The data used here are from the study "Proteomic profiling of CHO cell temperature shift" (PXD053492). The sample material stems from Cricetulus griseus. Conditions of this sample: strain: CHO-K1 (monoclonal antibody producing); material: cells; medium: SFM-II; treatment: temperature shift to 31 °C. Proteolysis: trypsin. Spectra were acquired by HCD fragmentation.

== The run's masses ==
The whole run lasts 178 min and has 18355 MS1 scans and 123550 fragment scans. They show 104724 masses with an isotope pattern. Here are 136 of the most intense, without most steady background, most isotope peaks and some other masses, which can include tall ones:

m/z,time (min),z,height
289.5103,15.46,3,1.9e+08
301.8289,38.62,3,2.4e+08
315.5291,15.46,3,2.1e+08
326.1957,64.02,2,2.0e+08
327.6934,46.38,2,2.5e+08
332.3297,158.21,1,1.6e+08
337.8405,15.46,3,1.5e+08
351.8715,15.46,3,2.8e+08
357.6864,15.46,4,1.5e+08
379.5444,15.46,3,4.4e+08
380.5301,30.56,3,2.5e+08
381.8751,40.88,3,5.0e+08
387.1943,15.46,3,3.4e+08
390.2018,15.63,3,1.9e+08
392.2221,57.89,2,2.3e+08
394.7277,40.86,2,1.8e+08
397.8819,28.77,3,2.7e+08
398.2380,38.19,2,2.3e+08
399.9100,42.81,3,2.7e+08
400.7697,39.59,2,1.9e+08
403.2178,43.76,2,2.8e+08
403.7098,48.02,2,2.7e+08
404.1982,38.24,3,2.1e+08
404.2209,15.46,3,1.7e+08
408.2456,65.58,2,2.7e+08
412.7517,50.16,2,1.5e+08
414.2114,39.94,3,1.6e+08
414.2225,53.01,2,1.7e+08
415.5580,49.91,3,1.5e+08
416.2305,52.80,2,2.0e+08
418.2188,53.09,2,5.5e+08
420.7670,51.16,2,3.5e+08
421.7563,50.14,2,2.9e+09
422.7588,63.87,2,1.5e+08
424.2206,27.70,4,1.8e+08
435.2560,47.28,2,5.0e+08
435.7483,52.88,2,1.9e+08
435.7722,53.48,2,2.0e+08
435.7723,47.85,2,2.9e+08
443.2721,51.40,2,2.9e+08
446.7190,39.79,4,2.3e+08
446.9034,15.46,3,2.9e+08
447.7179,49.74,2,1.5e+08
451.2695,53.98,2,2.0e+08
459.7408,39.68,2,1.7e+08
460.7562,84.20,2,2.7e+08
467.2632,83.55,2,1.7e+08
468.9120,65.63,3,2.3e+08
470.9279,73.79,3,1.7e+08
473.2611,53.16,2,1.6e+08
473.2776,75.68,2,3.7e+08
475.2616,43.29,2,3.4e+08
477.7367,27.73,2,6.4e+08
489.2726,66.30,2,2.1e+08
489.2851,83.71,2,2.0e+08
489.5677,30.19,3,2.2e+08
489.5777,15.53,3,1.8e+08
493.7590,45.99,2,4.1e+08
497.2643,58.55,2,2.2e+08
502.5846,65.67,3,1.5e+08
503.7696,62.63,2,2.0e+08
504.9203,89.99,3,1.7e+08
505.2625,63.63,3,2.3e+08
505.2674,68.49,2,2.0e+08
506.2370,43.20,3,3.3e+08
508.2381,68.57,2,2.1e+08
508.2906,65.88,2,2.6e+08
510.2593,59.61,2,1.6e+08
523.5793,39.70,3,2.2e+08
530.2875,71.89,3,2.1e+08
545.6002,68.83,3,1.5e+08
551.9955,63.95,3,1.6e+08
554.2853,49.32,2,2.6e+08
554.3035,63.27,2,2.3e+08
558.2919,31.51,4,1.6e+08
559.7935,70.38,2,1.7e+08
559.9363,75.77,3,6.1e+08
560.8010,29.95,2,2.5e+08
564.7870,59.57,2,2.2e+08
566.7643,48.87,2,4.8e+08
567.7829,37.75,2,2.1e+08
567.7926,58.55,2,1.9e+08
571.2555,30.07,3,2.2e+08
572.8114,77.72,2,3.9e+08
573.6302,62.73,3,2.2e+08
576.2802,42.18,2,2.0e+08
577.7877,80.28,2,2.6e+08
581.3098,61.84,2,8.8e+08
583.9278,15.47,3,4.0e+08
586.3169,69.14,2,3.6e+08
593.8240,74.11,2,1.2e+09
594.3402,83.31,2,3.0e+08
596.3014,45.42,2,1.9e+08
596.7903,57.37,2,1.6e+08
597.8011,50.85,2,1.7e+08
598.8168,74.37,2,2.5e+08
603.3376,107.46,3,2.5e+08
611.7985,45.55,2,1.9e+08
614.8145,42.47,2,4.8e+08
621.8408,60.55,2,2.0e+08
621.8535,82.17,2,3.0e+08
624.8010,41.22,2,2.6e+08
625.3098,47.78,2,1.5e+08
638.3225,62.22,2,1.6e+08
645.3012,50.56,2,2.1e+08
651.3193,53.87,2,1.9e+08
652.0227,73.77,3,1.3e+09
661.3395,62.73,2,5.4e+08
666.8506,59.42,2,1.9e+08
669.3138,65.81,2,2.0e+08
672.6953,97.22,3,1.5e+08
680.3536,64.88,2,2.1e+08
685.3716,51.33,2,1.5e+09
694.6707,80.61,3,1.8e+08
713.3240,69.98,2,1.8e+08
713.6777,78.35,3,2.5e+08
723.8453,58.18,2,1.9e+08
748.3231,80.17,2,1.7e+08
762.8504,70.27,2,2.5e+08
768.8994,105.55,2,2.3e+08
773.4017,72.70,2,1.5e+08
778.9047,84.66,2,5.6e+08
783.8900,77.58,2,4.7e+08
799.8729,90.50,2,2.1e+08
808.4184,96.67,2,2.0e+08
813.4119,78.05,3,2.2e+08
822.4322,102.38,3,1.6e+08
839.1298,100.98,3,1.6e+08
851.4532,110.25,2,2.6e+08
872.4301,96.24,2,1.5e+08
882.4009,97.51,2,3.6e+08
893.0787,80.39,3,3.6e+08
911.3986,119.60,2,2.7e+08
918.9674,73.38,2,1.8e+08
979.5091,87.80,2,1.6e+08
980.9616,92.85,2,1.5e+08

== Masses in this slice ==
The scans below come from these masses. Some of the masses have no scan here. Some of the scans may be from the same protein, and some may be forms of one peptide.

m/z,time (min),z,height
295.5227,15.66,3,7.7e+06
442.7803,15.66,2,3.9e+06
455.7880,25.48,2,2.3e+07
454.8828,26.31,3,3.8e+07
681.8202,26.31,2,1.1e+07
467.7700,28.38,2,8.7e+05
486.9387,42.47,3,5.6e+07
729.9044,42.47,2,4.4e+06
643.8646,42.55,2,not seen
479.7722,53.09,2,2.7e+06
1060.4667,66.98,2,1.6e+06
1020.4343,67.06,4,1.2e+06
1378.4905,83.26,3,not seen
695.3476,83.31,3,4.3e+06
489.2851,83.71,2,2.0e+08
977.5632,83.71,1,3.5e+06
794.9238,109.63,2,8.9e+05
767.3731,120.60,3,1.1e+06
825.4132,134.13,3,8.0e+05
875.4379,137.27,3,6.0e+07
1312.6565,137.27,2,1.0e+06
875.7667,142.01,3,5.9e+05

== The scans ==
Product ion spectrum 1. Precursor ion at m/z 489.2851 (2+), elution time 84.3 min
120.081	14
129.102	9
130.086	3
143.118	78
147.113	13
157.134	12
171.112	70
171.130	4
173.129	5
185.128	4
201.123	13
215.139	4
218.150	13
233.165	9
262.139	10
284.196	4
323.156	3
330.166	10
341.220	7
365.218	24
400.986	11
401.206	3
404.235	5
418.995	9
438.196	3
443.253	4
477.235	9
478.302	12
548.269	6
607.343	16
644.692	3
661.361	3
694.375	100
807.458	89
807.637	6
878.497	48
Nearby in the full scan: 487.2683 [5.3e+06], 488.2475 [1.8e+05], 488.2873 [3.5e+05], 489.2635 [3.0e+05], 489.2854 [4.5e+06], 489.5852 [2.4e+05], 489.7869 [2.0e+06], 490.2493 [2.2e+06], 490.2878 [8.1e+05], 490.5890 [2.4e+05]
Fragment ions:
immonium F: 120.081
y1-18: 129.102
y1-17: 130.086
a2: 143.118
y1: 147.113
AI-28 internal: 157.134
b2: 171.112
AI internal: 185.128
y2-17: 201.123
y2: 218.150
b3: 284.196
ISE internal: 330.166
y3: 365.218
AISE internal: 401.206
y7^2: 404.235
ISEL internal: 443.253
SELF internal: 477.235
y4: 478.302
y5: 607.343
y6: 694.375
y7: 807.458
y8: 878.497
Rank 1: VAISELFAK 99%
From: Nucleolin (Ncl, A0A8C2QPD9)

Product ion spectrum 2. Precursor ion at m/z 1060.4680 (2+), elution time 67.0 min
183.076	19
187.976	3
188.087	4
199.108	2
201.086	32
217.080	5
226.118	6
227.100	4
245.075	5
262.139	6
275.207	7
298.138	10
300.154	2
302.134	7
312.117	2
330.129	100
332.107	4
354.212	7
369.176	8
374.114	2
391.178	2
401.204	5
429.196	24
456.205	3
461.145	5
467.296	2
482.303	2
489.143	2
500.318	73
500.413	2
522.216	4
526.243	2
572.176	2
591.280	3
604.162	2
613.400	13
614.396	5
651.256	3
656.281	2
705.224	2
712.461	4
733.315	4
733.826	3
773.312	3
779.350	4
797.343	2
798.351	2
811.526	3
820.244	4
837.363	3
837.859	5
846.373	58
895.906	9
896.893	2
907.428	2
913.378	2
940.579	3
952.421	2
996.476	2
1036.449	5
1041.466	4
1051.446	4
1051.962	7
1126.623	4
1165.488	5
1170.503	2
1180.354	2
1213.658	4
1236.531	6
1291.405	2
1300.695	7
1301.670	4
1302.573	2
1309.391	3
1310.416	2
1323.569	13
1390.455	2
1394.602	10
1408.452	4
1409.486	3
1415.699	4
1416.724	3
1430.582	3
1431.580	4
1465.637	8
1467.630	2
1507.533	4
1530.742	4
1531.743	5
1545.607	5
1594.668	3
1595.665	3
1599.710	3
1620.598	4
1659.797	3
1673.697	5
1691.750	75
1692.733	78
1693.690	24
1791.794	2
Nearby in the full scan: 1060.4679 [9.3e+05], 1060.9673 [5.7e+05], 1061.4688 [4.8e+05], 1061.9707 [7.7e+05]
Fragment ions:
b2: 217.080
y2: 275.207
b3: 332.107
b4: 461.145
y4-18: 482.303
y4: 500.318
b5-18: 572.176
y5: 613.400
b6: 705.224
y6: 712.461
y7: 811.526
b7: 820.244
y8: 940.579
y17^2: 952.421
parent-18^2: 1051.446
parent-17^2: 1051.962
y10: 1126.623
b11: 1180.354
y11: 1213.658
b12-18: 1291.405
y12: 1300.695
b12: 1309.391
b13-18: 1390.455
b13: 1408.452
y13: 1415.699
b14: 1507.533
y14: 1530.742
y14+i: 1531.743
b15: 1620.598
y15: 1659.797
Rank 1: SEDEEDDSSGEEVVIPQKK 90%
From: Nucleolin (Ncl, A0A8C2QPD9)

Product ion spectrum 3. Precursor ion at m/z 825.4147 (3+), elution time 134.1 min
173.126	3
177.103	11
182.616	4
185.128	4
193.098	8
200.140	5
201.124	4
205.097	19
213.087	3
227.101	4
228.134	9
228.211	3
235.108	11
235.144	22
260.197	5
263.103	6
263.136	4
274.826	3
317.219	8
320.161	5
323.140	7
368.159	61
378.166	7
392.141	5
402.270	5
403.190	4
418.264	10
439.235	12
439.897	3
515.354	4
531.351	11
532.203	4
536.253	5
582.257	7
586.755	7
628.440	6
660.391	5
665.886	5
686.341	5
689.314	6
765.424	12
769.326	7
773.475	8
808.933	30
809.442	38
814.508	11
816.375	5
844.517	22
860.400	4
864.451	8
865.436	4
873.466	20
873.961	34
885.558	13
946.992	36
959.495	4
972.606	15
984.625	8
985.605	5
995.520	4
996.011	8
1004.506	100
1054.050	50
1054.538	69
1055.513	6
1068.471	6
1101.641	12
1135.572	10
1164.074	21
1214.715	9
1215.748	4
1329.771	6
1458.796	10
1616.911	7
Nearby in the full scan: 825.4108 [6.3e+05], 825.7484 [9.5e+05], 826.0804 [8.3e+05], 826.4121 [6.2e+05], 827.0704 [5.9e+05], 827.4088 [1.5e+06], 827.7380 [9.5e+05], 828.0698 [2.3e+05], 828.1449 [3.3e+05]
Fragment ions:
a2: 177.103
AL internal: 185.128
KA internal: 200.140
y4-17^2: 201.124
b2: 205.097
DF-28 internal: 235.108
YV-28 internal: 235.144
y2: 260.197
DF internal: 263.103
YV internal: 263.136
y3: 317.219
GYV internal: 320.161
b3: 368.159
YVD internal: 378.166
DFE internal: 392.141
y4: 418.264
y5: 531.351
b5: 582.257
y6: 660.391
y14^2: 765.424
y7: 773.475
y15^2: 808.933
y15^2+i: 809.442
y8: 844.517
y16-18^2: 864.451
y16^2: 873.466
y16^2+i: 873.961
y17^2: 946.992
y9: 972.606
y18-18^2: 995.520
y18-17^2: 996.011
y18^2: 1004.506
y19^2: 1054.050
y10: 1101.641
y20^2: 1135.572
y21^2: 1164.074
y11: 1214.715
y12: 1329.771
y13: 1458.796
Rank 1: FGYVDFESAEDLEKALELTGLK 99%
From: Nucleolin (Ncl, A0A8C2QPD9)

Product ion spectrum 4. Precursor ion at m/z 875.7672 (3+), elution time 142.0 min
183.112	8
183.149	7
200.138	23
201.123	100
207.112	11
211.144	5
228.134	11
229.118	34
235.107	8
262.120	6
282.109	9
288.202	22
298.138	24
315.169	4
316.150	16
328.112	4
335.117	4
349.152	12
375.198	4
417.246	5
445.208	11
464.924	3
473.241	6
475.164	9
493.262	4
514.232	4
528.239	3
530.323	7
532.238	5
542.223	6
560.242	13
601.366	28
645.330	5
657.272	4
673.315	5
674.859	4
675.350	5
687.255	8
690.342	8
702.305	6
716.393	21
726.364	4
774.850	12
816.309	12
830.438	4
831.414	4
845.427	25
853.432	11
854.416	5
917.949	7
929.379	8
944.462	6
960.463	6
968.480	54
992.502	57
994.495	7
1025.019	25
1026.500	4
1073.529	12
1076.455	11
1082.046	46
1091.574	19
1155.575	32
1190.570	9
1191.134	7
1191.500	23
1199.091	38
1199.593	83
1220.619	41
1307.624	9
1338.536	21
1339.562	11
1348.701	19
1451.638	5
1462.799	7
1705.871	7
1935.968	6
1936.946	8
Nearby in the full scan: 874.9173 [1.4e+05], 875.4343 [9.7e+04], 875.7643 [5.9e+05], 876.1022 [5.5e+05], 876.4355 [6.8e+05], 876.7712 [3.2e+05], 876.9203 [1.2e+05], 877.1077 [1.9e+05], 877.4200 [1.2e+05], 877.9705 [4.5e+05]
Fragment ions:
NI-28 internal: 200.138
a2: 201.123
SF-28 internal: 207.112
NI internal: 228.134
b2: 229.118
SF internal: 235.107
FN internal: 262.120
y2: 288.202
b3-18: 298.138
b3: 316.150
SFN internal: 349.152
y3: 417.246
b4-18: 445.208
TEDE internal: 475.164
y4: 530.323
b5-17: 560.242
y5: 601.366
b6-17: 673.315
y11^2: 674.859
b6: 690.342
y6: 716.393
y7: 845.427
y14^2: 853.432
y15^2: 917.949
y16^2: 968.480
y8: 992.502
y17^2: 1025.019
y18-17^2: 1073.529
y18^2: 1082.046
y9: 1091.574
y19^2: 1155.575
y20-17^2: 1190.570
y20^2: 1199.091
y20^2+i: 1199.593
y10: 1220.619
y11: 1348.701
y14: 1705.871
y16: 1935.968
Rank 1: N[+0.9840]LSFNITEDELKEVFEDALEIR 95%
From: Nucleolin (Ncl, A0A8C2QPD9)

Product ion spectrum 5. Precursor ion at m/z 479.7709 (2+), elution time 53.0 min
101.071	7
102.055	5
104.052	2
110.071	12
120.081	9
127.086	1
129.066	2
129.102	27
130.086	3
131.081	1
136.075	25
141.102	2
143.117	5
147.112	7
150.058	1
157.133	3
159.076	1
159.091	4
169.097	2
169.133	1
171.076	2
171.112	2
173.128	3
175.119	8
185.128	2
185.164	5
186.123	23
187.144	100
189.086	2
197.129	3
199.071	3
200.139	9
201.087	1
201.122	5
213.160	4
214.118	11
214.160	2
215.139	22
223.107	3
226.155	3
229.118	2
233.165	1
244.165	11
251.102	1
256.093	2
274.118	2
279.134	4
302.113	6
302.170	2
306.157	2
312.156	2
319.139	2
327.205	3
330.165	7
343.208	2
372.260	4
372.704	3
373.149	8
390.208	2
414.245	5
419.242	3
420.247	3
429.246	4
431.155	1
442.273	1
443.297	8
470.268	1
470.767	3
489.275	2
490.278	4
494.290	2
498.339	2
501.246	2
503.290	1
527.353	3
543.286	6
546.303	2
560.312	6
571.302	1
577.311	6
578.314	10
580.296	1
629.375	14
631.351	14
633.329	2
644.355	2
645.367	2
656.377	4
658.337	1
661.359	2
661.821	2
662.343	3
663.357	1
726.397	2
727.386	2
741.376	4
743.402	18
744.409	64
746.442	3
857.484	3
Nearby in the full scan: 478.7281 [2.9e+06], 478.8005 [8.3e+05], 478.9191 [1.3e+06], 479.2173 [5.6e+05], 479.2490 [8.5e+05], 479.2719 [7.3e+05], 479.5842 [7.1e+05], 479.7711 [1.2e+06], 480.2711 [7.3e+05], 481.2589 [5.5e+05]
Fragment ions:
y1-18: 129.102
y1-17: 130.086
y1: 147.112
immonium W: 159.091
a2: 187.144
b2-18: 197.129
AK internal: 200.139
LD-28 internal: 201.122
b2: 215.139
y2-18: 226.155
LD internal: 229.118
y2: 244.165
DW-28 internal: 274.118
DW internal: 302.113
a3: 302.170
b3-18: 312.156
b3: 330.165
y3: 372.260
y6^2: 372.704
DWA internal: 373.149
y7^2: 429.246
y4: 443.297
parent-18^2: 470.767
DWAK internal: 501.246
y5: 629.375
y6-18: 726.397
y6: 744.409
y7: 857.484
Rank 1: TLDWAKPK 99%
From: Nucleolin (Ncl, A0A8C2QPD9)

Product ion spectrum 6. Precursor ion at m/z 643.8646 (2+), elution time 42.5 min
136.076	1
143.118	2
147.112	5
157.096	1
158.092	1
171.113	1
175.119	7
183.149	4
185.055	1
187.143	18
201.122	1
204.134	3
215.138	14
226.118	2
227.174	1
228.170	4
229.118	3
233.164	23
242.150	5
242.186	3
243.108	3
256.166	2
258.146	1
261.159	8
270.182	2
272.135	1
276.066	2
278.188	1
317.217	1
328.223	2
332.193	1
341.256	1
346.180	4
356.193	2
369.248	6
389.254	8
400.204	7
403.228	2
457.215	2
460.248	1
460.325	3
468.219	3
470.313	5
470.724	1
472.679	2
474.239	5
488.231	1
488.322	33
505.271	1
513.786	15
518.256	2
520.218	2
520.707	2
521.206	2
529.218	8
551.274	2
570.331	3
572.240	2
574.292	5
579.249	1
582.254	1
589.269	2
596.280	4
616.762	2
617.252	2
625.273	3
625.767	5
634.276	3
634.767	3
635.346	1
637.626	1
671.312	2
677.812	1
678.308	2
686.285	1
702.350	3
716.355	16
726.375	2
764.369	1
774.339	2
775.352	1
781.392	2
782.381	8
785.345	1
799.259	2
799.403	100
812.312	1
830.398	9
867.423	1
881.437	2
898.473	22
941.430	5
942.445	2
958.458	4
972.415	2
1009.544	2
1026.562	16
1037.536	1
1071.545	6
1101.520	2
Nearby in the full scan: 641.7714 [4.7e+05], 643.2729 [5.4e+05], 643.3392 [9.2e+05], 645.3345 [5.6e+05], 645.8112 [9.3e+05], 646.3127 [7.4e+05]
Fragment ions:
y1: 147.112
y2: 204.134
PQ internal: 226.118
KV internal: 228.170
a2: 233.164
IK internal: 242.186
QN internal: 243.108
b2: 261.159
y3: 332.193
IKV internal: 341.256
b3: 389.254
y7^2: 400.204
y4: 460.248
a4: 460.325
PQNQ internal: 468.219
b4-18: 470.313
b4: 488.322
y9-17^2: 505.271
y9^2: 513.786
y10^2: 570.331
y5: 574.292
PQNQQ internal: 596.280
parent-17^2: 635.346
y6: 702.350
y7-17: 782.381
y7: 799.403
y8-17: 881.437
y8: 898.473
y9-17: 1009.544
y9: 1026.562
Rank 1: FIKVPQNQQGK 99%
From: Nucleolin (Ncl, A0A8C2QPD9)

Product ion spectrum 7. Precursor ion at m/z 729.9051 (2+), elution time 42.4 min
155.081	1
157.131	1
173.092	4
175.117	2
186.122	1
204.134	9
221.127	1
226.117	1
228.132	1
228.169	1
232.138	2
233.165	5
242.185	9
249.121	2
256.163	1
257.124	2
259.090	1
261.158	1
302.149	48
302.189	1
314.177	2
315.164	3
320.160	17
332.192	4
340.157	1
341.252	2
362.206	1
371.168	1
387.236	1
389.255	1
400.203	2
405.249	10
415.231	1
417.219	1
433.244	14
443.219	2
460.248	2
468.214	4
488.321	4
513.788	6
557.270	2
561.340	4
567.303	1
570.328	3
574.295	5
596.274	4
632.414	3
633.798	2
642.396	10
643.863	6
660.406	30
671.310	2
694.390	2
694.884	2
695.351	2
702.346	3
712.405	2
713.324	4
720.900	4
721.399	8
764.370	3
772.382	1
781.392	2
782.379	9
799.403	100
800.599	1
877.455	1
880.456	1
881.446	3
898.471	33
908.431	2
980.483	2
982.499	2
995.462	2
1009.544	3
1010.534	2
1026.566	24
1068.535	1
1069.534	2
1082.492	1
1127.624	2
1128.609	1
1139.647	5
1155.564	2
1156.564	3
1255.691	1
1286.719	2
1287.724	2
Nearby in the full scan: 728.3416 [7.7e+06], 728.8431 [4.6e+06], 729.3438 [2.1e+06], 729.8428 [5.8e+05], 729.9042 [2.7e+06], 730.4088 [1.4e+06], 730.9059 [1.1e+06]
Against scan 6, this peptide measures about 172.08 Da heavier. Recurring here: scan 6's y5, y6, y7, y7^2, y8, y9, y9^2 and y10^2. Shifted by that mass: that scan's b2 to 433.244 (b4 here), b3 to 561.340 (b5 here), b4 to 660.406 (b6 here).
Fragment ions:
b2-18: 155.081
b2: 173.092
y2-18: 186.122
y2: 204.134
TF-28 internal: 221.127
PQ internal: 226.117
KV internal: 228.169
FI-28 internal: 233.165
IK internal: 242.185
TF internal: 249.121
QQ internal: 257.124
FI internal: 261.158
b3-18: 302.149
y3-17: 315.164
b3: 320.160
y3: 332.192
IKV internal: 341.252
TFI internal: 362.206
QNQ internal: 371.168
FIK internal: 389.255
y7^2: 400.203
a4: 405.249
b4-18: 415.231
b4: 433.244
y4-17: 443.219
y4: 460.248
FIKV internal: 488.321
y9^2: 513.788
y5-17: 557.270
b5: 561.340
y10^2: 570.328
y5: 574.295
PQNQQ internal: 596.274
a6: 632.414
b6-18: 642.396
y11^2: 643.863
b6: 660.406
y12^2: 694.390
y6: 702.346
parent-18^2: 720.900
parent-17^2: 721.399
y7-17: 782.379
y7: 799.403
y8-17: 881.446
y8: 898.471
y9-17: 1009.544
y9: 1026.566
b10: 1127.624
y10: 1139.647
b11: 1255.691
y11: 1286.719
y11+i: 1287.724
Rank 1: ATFIKVPQNQQGK 99%
From: Nucleolin (Ncl, A0A8C2QPD9)

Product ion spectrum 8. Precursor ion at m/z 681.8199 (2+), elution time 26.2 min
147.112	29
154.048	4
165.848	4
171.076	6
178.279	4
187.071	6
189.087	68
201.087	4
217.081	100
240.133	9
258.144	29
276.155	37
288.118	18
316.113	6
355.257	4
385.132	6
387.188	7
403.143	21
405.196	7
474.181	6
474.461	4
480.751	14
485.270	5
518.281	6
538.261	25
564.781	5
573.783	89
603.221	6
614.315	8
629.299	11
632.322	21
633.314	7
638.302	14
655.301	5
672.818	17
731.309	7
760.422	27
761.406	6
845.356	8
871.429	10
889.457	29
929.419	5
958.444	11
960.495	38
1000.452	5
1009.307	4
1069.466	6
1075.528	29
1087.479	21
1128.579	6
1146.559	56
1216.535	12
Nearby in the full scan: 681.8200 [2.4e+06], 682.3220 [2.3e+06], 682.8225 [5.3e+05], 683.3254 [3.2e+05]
Fragment ions:
y1: 147.112
AD internal: 187.071
a2: 189.087
EA internal: 201.087
b2: 217.081
y2-18: 258.144
y2: 276.155
b3: 288.118
EAD internal: 316.113
b4-18: 385.132
y3-18: 387.188
b4: 403.143
y3: 405.196
b5: 474.181
y8^2: 480.751
EKNL internal: 485.270
y4: 518.281
y9^2: 538.261
y10-18^2: 564.781
y10^2: 573.783
b6: 603.221
y5-18: 614.315
y11-18^2: 629.299
y5: 632.322
y11^2: 638.302
parent-18^2: 672.818
b7: 731.309
y6: 760.422
b8: 845.356
y7: 889.457
b9: 958.444
y8: 960.495
b10-18: 1069.466
y9: 1075.528
b10: 1087.479
y10: 1146.559
b11: 1216.535
Rank 1: SEADAEKNLEEK 99%
From: Nucleolin (Ncl, A0A8C2QPD9)

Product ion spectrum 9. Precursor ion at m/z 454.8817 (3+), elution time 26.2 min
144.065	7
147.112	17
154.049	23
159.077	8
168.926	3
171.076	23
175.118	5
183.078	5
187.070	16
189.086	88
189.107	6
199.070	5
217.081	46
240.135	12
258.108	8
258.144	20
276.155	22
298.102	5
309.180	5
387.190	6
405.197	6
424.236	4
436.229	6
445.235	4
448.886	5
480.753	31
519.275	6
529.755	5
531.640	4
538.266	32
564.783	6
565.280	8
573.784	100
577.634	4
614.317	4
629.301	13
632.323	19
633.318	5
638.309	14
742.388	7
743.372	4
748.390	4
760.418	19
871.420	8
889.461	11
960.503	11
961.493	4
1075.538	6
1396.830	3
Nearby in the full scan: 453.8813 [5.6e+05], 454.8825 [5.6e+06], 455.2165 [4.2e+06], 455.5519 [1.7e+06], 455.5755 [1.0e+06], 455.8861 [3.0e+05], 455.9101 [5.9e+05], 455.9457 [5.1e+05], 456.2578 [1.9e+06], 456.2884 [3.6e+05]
The same neutral mass as scan 8, at another charge and at about the same time. The peaks in common include scan 8's y5, y6, y7, y8, y8^2, y9^2, y10^2 and y11^2.
Fragment ions:
y1: 147.112
AD-28 internal: 159.077
AD internal: 187.070
a2: 189.086
b2-18: 199.070
b2: 217.081
ADA internal: 258.108
y2-18: 258.144
y2: 276.155
y3-18: 387.190
y3: 405.197
y7-18^2: 436.229
y7^2: 445.235
y8^2: 480.753
y9-17^2: 529.755
y9^2: 538.266
y10-18^2: 564.783
y10-18^2+i: 565.280
y10^2: 573.784
y5-18: 614.317
y11-18^2: 629.301
y5: 632.323
y11^2: 638.309
y6: 760.418
y7: 889.461
y8: 960.503
Rank 1: SEADAEKNLEEK 99%
From: Nucleolin (Ncl, A0A8C2QPD9)

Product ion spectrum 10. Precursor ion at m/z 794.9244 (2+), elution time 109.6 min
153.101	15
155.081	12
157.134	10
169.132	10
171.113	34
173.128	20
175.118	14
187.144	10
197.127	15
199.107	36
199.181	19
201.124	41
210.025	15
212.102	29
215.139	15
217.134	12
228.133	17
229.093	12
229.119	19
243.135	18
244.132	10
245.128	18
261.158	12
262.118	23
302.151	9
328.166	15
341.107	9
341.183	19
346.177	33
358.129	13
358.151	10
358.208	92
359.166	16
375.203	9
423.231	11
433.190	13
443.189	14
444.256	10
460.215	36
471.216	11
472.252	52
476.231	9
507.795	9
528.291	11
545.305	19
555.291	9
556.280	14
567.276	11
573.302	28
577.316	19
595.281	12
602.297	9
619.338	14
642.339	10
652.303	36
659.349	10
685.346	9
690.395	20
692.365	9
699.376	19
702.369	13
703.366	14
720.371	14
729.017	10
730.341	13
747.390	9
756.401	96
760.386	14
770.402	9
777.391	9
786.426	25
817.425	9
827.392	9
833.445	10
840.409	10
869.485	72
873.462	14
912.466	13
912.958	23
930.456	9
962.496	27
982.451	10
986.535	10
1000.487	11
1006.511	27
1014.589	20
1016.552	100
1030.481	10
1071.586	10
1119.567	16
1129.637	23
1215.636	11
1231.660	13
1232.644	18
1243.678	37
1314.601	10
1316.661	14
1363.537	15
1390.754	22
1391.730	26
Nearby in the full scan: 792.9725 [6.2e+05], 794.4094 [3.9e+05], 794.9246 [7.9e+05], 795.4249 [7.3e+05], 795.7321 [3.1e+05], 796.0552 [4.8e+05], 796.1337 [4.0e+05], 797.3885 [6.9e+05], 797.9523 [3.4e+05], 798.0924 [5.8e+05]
Fragment ions:
a2: 171.113
b2: 199.107
NP internal: 212.102
PF-28 internal: 217.134
NL internal: 228.133
y2-17: 244.132
PF internal: 245.128
y2: 261.158
FN internal: 262.118
b3-18: 328.166
y3-17: 341.183
b3: 346.177
y3: 358.208
FNL internal: 375.203
b4-17: 443.189
b4: 460.215
y4: 472.252
a5: 545.305
b5-18: 555.291
b5-17: 556.280
b5: 573.302
y6: 699.376
b6-18: 702.369
b6: 720.371
y7: 756.401
y8: 869.485
y9: 1016.552
y10: 1129.637
b11: 1231.660
y11: 1243.678
y12: 1390.754
Rank 1: TPFNLFIGNLNPNK 99%
From: Nucleolin (Ncl, A0A8C2QPD9)

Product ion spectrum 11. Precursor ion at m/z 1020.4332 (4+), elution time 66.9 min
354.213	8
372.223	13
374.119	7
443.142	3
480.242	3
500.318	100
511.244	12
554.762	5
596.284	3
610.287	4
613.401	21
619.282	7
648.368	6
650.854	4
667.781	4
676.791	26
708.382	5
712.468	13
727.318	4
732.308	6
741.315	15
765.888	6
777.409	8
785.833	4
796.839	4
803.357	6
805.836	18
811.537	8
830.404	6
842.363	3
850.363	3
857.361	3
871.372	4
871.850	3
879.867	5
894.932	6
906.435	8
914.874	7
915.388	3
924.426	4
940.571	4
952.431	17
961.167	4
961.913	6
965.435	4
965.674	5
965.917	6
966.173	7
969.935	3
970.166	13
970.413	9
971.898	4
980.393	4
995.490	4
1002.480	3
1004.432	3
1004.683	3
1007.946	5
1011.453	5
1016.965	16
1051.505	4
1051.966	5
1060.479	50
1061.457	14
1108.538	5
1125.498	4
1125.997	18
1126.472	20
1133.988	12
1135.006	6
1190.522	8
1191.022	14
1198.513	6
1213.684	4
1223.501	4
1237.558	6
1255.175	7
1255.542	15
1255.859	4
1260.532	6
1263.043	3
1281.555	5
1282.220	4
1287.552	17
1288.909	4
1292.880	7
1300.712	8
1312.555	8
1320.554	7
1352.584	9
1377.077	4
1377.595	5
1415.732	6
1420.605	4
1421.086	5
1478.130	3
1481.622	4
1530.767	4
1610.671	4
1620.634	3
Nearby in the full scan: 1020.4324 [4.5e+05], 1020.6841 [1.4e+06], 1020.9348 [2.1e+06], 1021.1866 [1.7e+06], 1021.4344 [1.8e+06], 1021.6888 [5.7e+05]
Relative to scan 2, the neutral mass is about 1958.78 Da heavier. Recurring here: scan 2's y5, y6, y7, y8, y11, y12, y14 and y17^2.
Fragment ions:
PQK internal: 354.213
EED internal: 374.119
y4: 500.318
y5: 613.401
PPPKEV internal: 648.368
y12^2: 650.854
y13^2: 708.382
y6: 712.468
y14^2: 765.888
b14^2: 785.833
y7: 811.537
y15^2: 830.404
b15^2: 850.363
y16^2: 894.932
b16^2: 914.874
y8: 940.571
y17^2: 952.431
y34^4: 965.917
y34^4+i: 966.173
b17-17^2: 971.898
b17^2: 980.393
b9: 995.490
parent-64^4: 1004.432
parent-64^4+i: 1004.683
y18-18^2: 1007.946
y18^2: 1016.965
y19-17^2: 1051.966
y19^2: 1060.479
y20^2: 1125.997
y21^2: 1190.522
y21^2+i: 1191.022
y11: 1213.684
y34^3: 1287.552
y12: 1300.712
y23^2: 1312.555
y24^2: 1377.077
y13: 1415.732
y25^2: 1420.605
y26^2: 1478.130
y14: 1530.767
Rank 1: M[+15.9949]APPPKEVEEDSEDEEMSEDEEDDSSGEEVVIPQKK 98%
From: Nucleolin (Ncl, A0A8C2QPD9)

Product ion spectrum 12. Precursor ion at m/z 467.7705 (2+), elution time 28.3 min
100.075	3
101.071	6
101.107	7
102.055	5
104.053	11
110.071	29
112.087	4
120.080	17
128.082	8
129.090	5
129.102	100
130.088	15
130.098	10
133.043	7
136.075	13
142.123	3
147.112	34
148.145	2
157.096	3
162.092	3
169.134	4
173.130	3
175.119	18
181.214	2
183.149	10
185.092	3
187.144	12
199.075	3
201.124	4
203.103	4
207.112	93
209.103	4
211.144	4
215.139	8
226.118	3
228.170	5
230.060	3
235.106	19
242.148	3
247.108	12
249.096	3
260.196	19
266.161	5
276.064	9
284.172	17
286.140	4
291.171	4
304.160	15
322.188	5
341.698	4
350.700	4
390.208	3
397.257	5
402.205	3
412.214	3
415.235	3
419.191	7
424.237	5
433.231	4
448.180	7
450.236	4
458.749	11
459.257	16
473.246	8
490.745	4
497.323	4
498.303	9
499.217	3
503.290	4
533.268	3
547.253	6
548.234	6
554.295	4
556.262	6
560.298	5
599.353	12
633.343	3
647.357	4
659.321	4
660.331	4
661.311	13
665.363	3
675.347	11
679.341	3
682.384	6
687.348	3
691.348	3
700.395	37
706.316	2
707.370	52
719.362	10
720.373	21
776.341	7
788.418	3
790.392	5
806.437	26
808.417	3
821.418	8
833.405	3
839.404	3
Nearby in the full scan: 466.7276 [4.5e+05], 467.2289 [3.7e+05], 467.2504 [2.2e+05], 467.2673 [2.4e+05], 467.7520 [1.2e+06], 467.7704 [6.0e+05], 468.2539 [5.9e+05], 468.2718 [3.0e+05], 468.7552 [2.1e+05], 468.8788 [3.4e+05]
Fragment ions:
a1: 101.107
immonium E: 102.055
immonium F: 120.080
y1-18: 129.102
y1-17: 130.088
y1: 147.112
b2-17: 211.144
b2: 228.170
y2: 260.196
b4-17: 415.235
FGNE internal: 448.180
parent-17^2: 459.257
y5: 560.298
b6: 675.347
y6: 707.370
b7: 788.418
y7: 806.437
Rank 1: KVFGNEIK 99%
From: Nucleolin (Ncl, A0A8C2QPD9)

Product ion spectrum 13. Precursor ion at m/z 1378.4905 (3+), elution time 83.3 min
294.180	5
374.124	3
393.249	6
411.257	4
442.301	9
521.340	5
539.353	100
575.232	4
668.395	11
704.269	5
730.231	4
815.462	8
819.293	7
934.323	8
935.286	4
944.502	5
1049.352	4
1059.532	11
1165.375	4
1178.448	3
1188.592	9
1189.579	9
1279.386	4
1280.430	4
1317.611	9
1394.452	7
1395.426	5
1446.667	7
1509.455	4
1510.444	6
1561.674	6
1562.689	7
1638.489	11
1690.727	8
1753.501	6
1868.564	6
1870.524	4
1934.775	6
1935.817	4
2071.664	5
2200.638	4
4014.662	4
Fragment ions:
PPV internal: 294.180
PPVV internal: 393.249
y4: 442.301
y5: 539.353
b5: 575.232
y6: 668.395
b6: 704.269
y7: 815.462
b7: 819.293
b8: 934.323
y8: 944.502
b9: 1049.352
y9: 1059.532
y10: 1188.592
b11: 1279.386
y11: 1317.611
b12: 1394.452
y12: 1446.667
b13: 1509.455
y13: 1561.674
y13+i: 1562.689
b14: 1638.489
y14: 1690.727
b15: 1753.501
b16: 1868.564
y16: 1934.775
Rank 1: KEDSDEDDDDDDDEDDSDEDEEDEEEDEFEPPVVK 99%
From: Nucleolin (Ncl, A0A8C2QPD9)

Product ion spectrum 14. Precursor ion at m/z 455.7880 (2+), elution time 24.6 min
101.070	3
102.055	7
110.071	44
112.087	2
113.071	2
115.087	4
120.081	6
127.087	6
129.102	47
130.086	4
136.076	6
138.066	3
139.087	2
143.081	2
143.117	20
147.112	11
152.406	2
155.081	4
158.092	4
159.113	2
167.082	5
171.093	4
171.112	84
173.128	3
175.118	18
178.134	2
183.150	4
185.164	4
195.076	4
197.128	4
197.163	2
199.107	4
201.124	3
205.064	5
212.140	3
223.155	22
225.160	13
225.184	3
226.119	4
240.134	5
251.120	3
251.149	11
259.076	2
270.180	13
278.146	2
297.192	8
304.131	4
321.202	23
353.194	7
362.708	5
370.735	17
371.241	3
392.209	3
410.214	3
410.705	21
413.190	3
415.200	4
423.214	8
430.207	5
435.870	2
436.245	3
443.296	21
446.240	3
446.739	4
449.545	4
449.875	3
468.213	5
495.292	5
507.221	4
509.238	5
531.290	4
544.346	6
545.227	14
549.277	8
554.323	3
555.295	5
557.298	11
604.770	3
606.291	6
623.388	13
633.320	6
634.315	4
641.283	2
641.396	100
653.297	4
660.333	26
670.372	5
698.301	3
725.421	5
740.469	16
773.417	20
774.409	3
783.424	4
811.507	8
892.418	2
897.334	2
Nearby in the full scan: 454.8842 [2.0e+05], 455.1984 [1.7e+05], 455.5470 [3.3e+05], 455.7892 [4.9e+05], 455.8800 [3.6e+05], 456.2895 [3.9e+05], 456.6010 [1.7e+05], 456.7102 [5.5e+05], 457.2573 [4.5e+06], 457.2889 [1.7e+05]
Fragment ions:
y1-18: 129.102
y1-17: 130.086
a2: 143.117
y1: 147.112
b2: 171.112
b3: 270.180
PAK internal: 297.192
y6^2: 321.202
y7^2: 370.735
y4: 443.296
PTPAK internal: 495.292
y5: 544.346
y6-18: 623.388
y6: 641.396
y7: 740.469
y8: 811.507
Rank 1: VAVPTPAKK 99%
From: Nucleolin (Ncl, A0A8C2QPD9)

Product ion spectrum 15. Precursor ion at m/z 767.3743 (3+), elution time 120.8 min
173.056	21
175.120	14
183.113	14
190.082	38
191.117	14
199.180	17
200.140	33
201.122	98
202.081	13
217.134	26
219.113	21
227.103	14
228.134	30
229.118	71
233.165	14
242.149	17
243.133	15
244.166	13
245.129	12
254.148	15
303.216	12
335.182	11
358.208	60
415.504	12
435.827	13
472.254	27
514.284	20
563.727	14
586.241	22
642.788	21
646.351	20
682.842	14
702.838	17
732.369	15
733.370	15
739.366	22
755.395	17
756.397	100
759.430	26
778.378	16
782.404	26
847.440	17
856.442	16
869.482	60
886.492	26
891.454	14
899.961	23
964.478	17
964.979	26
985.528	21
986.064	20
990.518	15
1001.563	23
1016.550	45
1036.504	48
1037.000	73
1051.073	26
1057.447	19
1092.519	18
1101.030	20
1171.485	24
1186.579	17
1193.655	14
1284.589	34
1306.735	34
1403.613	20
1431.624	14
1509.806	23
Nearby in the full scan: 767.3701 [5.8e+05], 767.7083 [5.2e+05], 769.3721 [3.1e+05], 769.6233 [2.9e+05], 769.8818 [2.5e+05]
Fragment ions: none
Rank 1: no reliable match

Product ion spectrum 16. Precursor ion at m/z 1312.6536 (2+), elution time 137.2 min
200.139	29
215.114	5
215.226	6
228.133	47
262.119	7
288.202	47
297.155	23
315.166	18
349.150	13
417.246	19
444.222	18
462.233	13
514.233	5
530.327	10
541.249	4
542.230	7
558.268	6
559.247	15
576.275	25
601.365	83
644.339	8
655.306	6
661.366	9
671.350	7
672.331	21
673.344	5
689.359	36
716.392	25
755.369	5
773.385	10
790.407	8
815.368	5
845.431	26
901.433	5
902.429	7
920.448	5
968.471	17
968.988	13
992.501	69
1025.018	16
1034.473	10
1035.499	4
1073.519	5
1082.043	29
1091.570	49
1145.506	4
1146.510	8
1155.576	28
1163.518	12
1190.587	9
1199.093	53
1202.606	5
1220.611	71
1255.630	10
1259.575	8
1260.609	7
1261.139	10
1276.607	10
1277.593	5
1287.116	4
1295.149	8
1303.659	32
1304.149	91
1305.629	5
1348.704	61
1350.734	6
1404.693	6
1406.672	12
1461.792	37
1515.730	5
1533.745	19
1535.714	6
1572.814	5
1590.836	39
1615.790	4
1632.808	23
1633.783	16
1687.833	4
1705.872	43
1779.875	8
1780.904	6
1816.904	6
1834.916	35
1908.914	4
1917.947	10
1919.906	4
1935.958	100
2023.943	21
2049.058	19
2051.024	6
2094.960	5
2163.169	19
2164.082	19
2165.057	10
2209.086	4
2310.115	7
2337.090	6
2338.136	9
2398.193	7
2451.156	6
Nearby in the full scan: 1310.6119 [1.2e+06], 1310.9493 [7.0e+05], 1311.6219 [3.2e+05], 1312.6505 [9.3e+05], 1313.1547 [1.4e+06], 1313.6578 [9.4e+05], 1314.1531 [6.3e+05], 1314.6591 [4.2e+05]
Compared with scan 4, the neutral mass is about 0.99 Da lighter. The peaks in common include scan 4's y11, y14, y16, y16^2, y17^2, y18^2, y19^2 and y20^2. Shifted by that mass: that scan's b2 to 228.133, b3 to 315.166, b6 to 689.359.
Fragment ions:
a2: 200.139
b2: 228.133
FN internal: 262.119
y2: 288.202
b3-18: 297.155
b3: 315.166
SFN internal: 349.150
y3: 417.246
b4-18: 444.222
b4: 462.233
y4: 530.327
b5-18: 558.268
b5-17: 559.247
b5: 576.275
y5: 601.365
a6: 661.366
b6-18: 671.350
b6-17: 672.331
b6: 689.359
y6: 716.392
b7-17: 773.385
b7: 790.407
y7: 845.431
b8-18: 901.433
b8-17: 902.429
y16^2: 968.471
y8: 992.501
y17^2: 1025.018
b9: 1034.473
y18-17^2: 1073.519
y18^2: 1082.043
y9: 1091.570
b10-18: 1145.506
y19^2: 1155.576
b10: 1163.518
y20-17^2: 1190.587
y20^2: 1199.093
y10-18: 1202.606
y10: 1220.611
y21^2: 1255.630
b11-17: 1259.575
b11: 1276.607
parent-18^2: 1303.659
parent-17^2: 1304.149
y11: 1348.704
b12: 1404.693
y12: 1461.792
b13-18: 1515.730
b13: 1533.745
y13-18: 1572.814
y13: 1590.836
b14-17: 1615.790
b14: 1632.808
y14-18: 1687.833
y14: 1705.872
b15: 1779.875
y15-18: 1816.904
y15: 1834.916
b16: 1908.914
y16-18: 1917.947
y16: 1935.958
b17: 2023.943
b18: 2094.960
b20: 2337.090
Rank 1: NLSFNITEDELKEVFEDALEIR 99%
From: Nucleolin (Ncl, A0A8C2QPD9)

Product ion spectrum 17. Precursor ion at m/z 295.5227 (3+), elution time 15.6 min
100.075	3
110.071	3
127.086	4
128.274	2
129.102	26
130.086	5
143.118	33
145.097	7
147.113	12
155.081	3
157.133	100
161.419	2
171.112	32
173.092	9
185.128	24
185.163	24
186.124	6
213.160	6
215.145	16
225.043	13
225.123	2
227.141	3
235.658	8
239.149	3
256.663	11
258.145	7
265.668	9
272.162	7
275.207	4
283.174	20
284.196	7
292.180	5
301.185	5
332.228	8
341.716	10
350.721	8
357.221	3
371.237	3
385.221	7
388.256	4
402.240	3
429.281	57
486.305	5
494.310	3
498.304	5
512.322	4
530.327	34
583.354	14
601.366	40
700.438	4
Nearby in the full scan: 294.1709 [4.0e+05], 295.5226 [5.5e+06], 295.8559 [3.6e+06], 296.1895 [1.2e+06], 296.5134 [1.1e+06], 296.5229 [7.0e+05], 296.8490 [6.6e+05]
Fragment ions:
PG-28 internal: 127.086
y1-18: 129.102
y1-17: 130.086
VA-28 internal: 143.118
AT-28 internal: 145.097
y1: 147.113
PG internal: 155.081
a2: 157.133
VA internal: 171.112
AT internal: 173.092
b2: 185.128
LV-28 internal: 185.163
GK internal: 186.124
LV internal: 213.160
y4^2: 215.145
y5-18^2: 256.663
y5^2: 265.668
VAT internal: 272.162
y2: 275.207
PGK internal: 283.174
b3: 284.196
y6-18^2: 292.180
y6^2: 301.185
y3: 332.228
y7-18^2: 341.716
y7^2: 350.721
y4: 429.281
y5-18: 512.322
y5: 530.327
y6-18: 583.354
y6: 601.366
y7: 700.438
Rank 1: ALVATPGKK 99%
From: Nucleolin (Ncl, A0A8C2QPD9)

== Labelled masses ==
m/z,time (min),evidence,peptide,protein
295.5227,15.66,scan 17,ALVATPGKK,Ncl
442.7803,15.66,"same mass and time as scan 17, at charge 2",ALVATPGKK,Ncl
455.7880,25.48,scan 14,VAVPTPAKK,Ncl
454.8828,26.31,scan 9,SEADAEKNLEEK,Ncl
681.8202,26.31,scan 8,SEADAEKNLEEK,Ncl
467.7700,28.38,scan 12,KVFGNEIK,Ncl
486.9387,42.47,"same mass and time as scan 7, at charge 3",ATFIKVPQNQQGK,Ncl
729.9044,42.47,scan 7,ATFIKVPQNQQGK,Ncl
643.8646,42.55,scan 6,FIKVPQNQQGK,Ncl
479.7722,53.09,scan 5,TLDWAKPK,Ncl
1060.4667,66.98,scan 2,SEDEEDDSSGEEVVIPQKK,Ncl
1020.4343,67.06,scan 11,M[+15.9949]APPPKEVEEDSEDEEMSEDEEDDSSGEEVVIPQKK,Ncl
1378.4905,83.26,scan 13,KEDSDEDDDDDDDEDDSDEDEEDEEEDEFEPPVVK,Ncl
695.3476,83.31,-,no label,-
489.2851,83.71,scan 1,VAISELFAK,Ncl
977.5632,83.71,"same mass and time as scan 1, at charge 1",VAISELFAK,Ncl
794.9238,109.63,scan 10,TPFNLFIGNLNPNK,Ncl
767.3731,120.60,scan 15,no label,-
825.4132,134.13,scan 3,FGYVDFESAEDLEKALELTGLK,Ncl
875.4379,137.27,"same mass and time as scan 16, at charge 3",NLSFNITEDELKEVFEDALEIR,Ncl
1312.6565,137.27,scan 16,NLSFNITEDELKEVFEDALEIR,Ncl
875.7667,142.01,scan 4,N[+0.9840]LSFNITEDELKEVFEDALEIR,Ncl

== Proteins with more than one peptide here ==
- Scans 1, 2, 3, 4, 5, 6, 7, 8, 9, 10, 11, 12, 13, 14, 16 and 17: 14 peptides of Nucleolin (Ncl, A0A8C2QPD9). These scans cover residues 17-52, 72-80, 117-125, 142-176, 307-320, 327-335, 351-379, 401-422, 440-451, 510-522 and 642-649 of its 715 residues.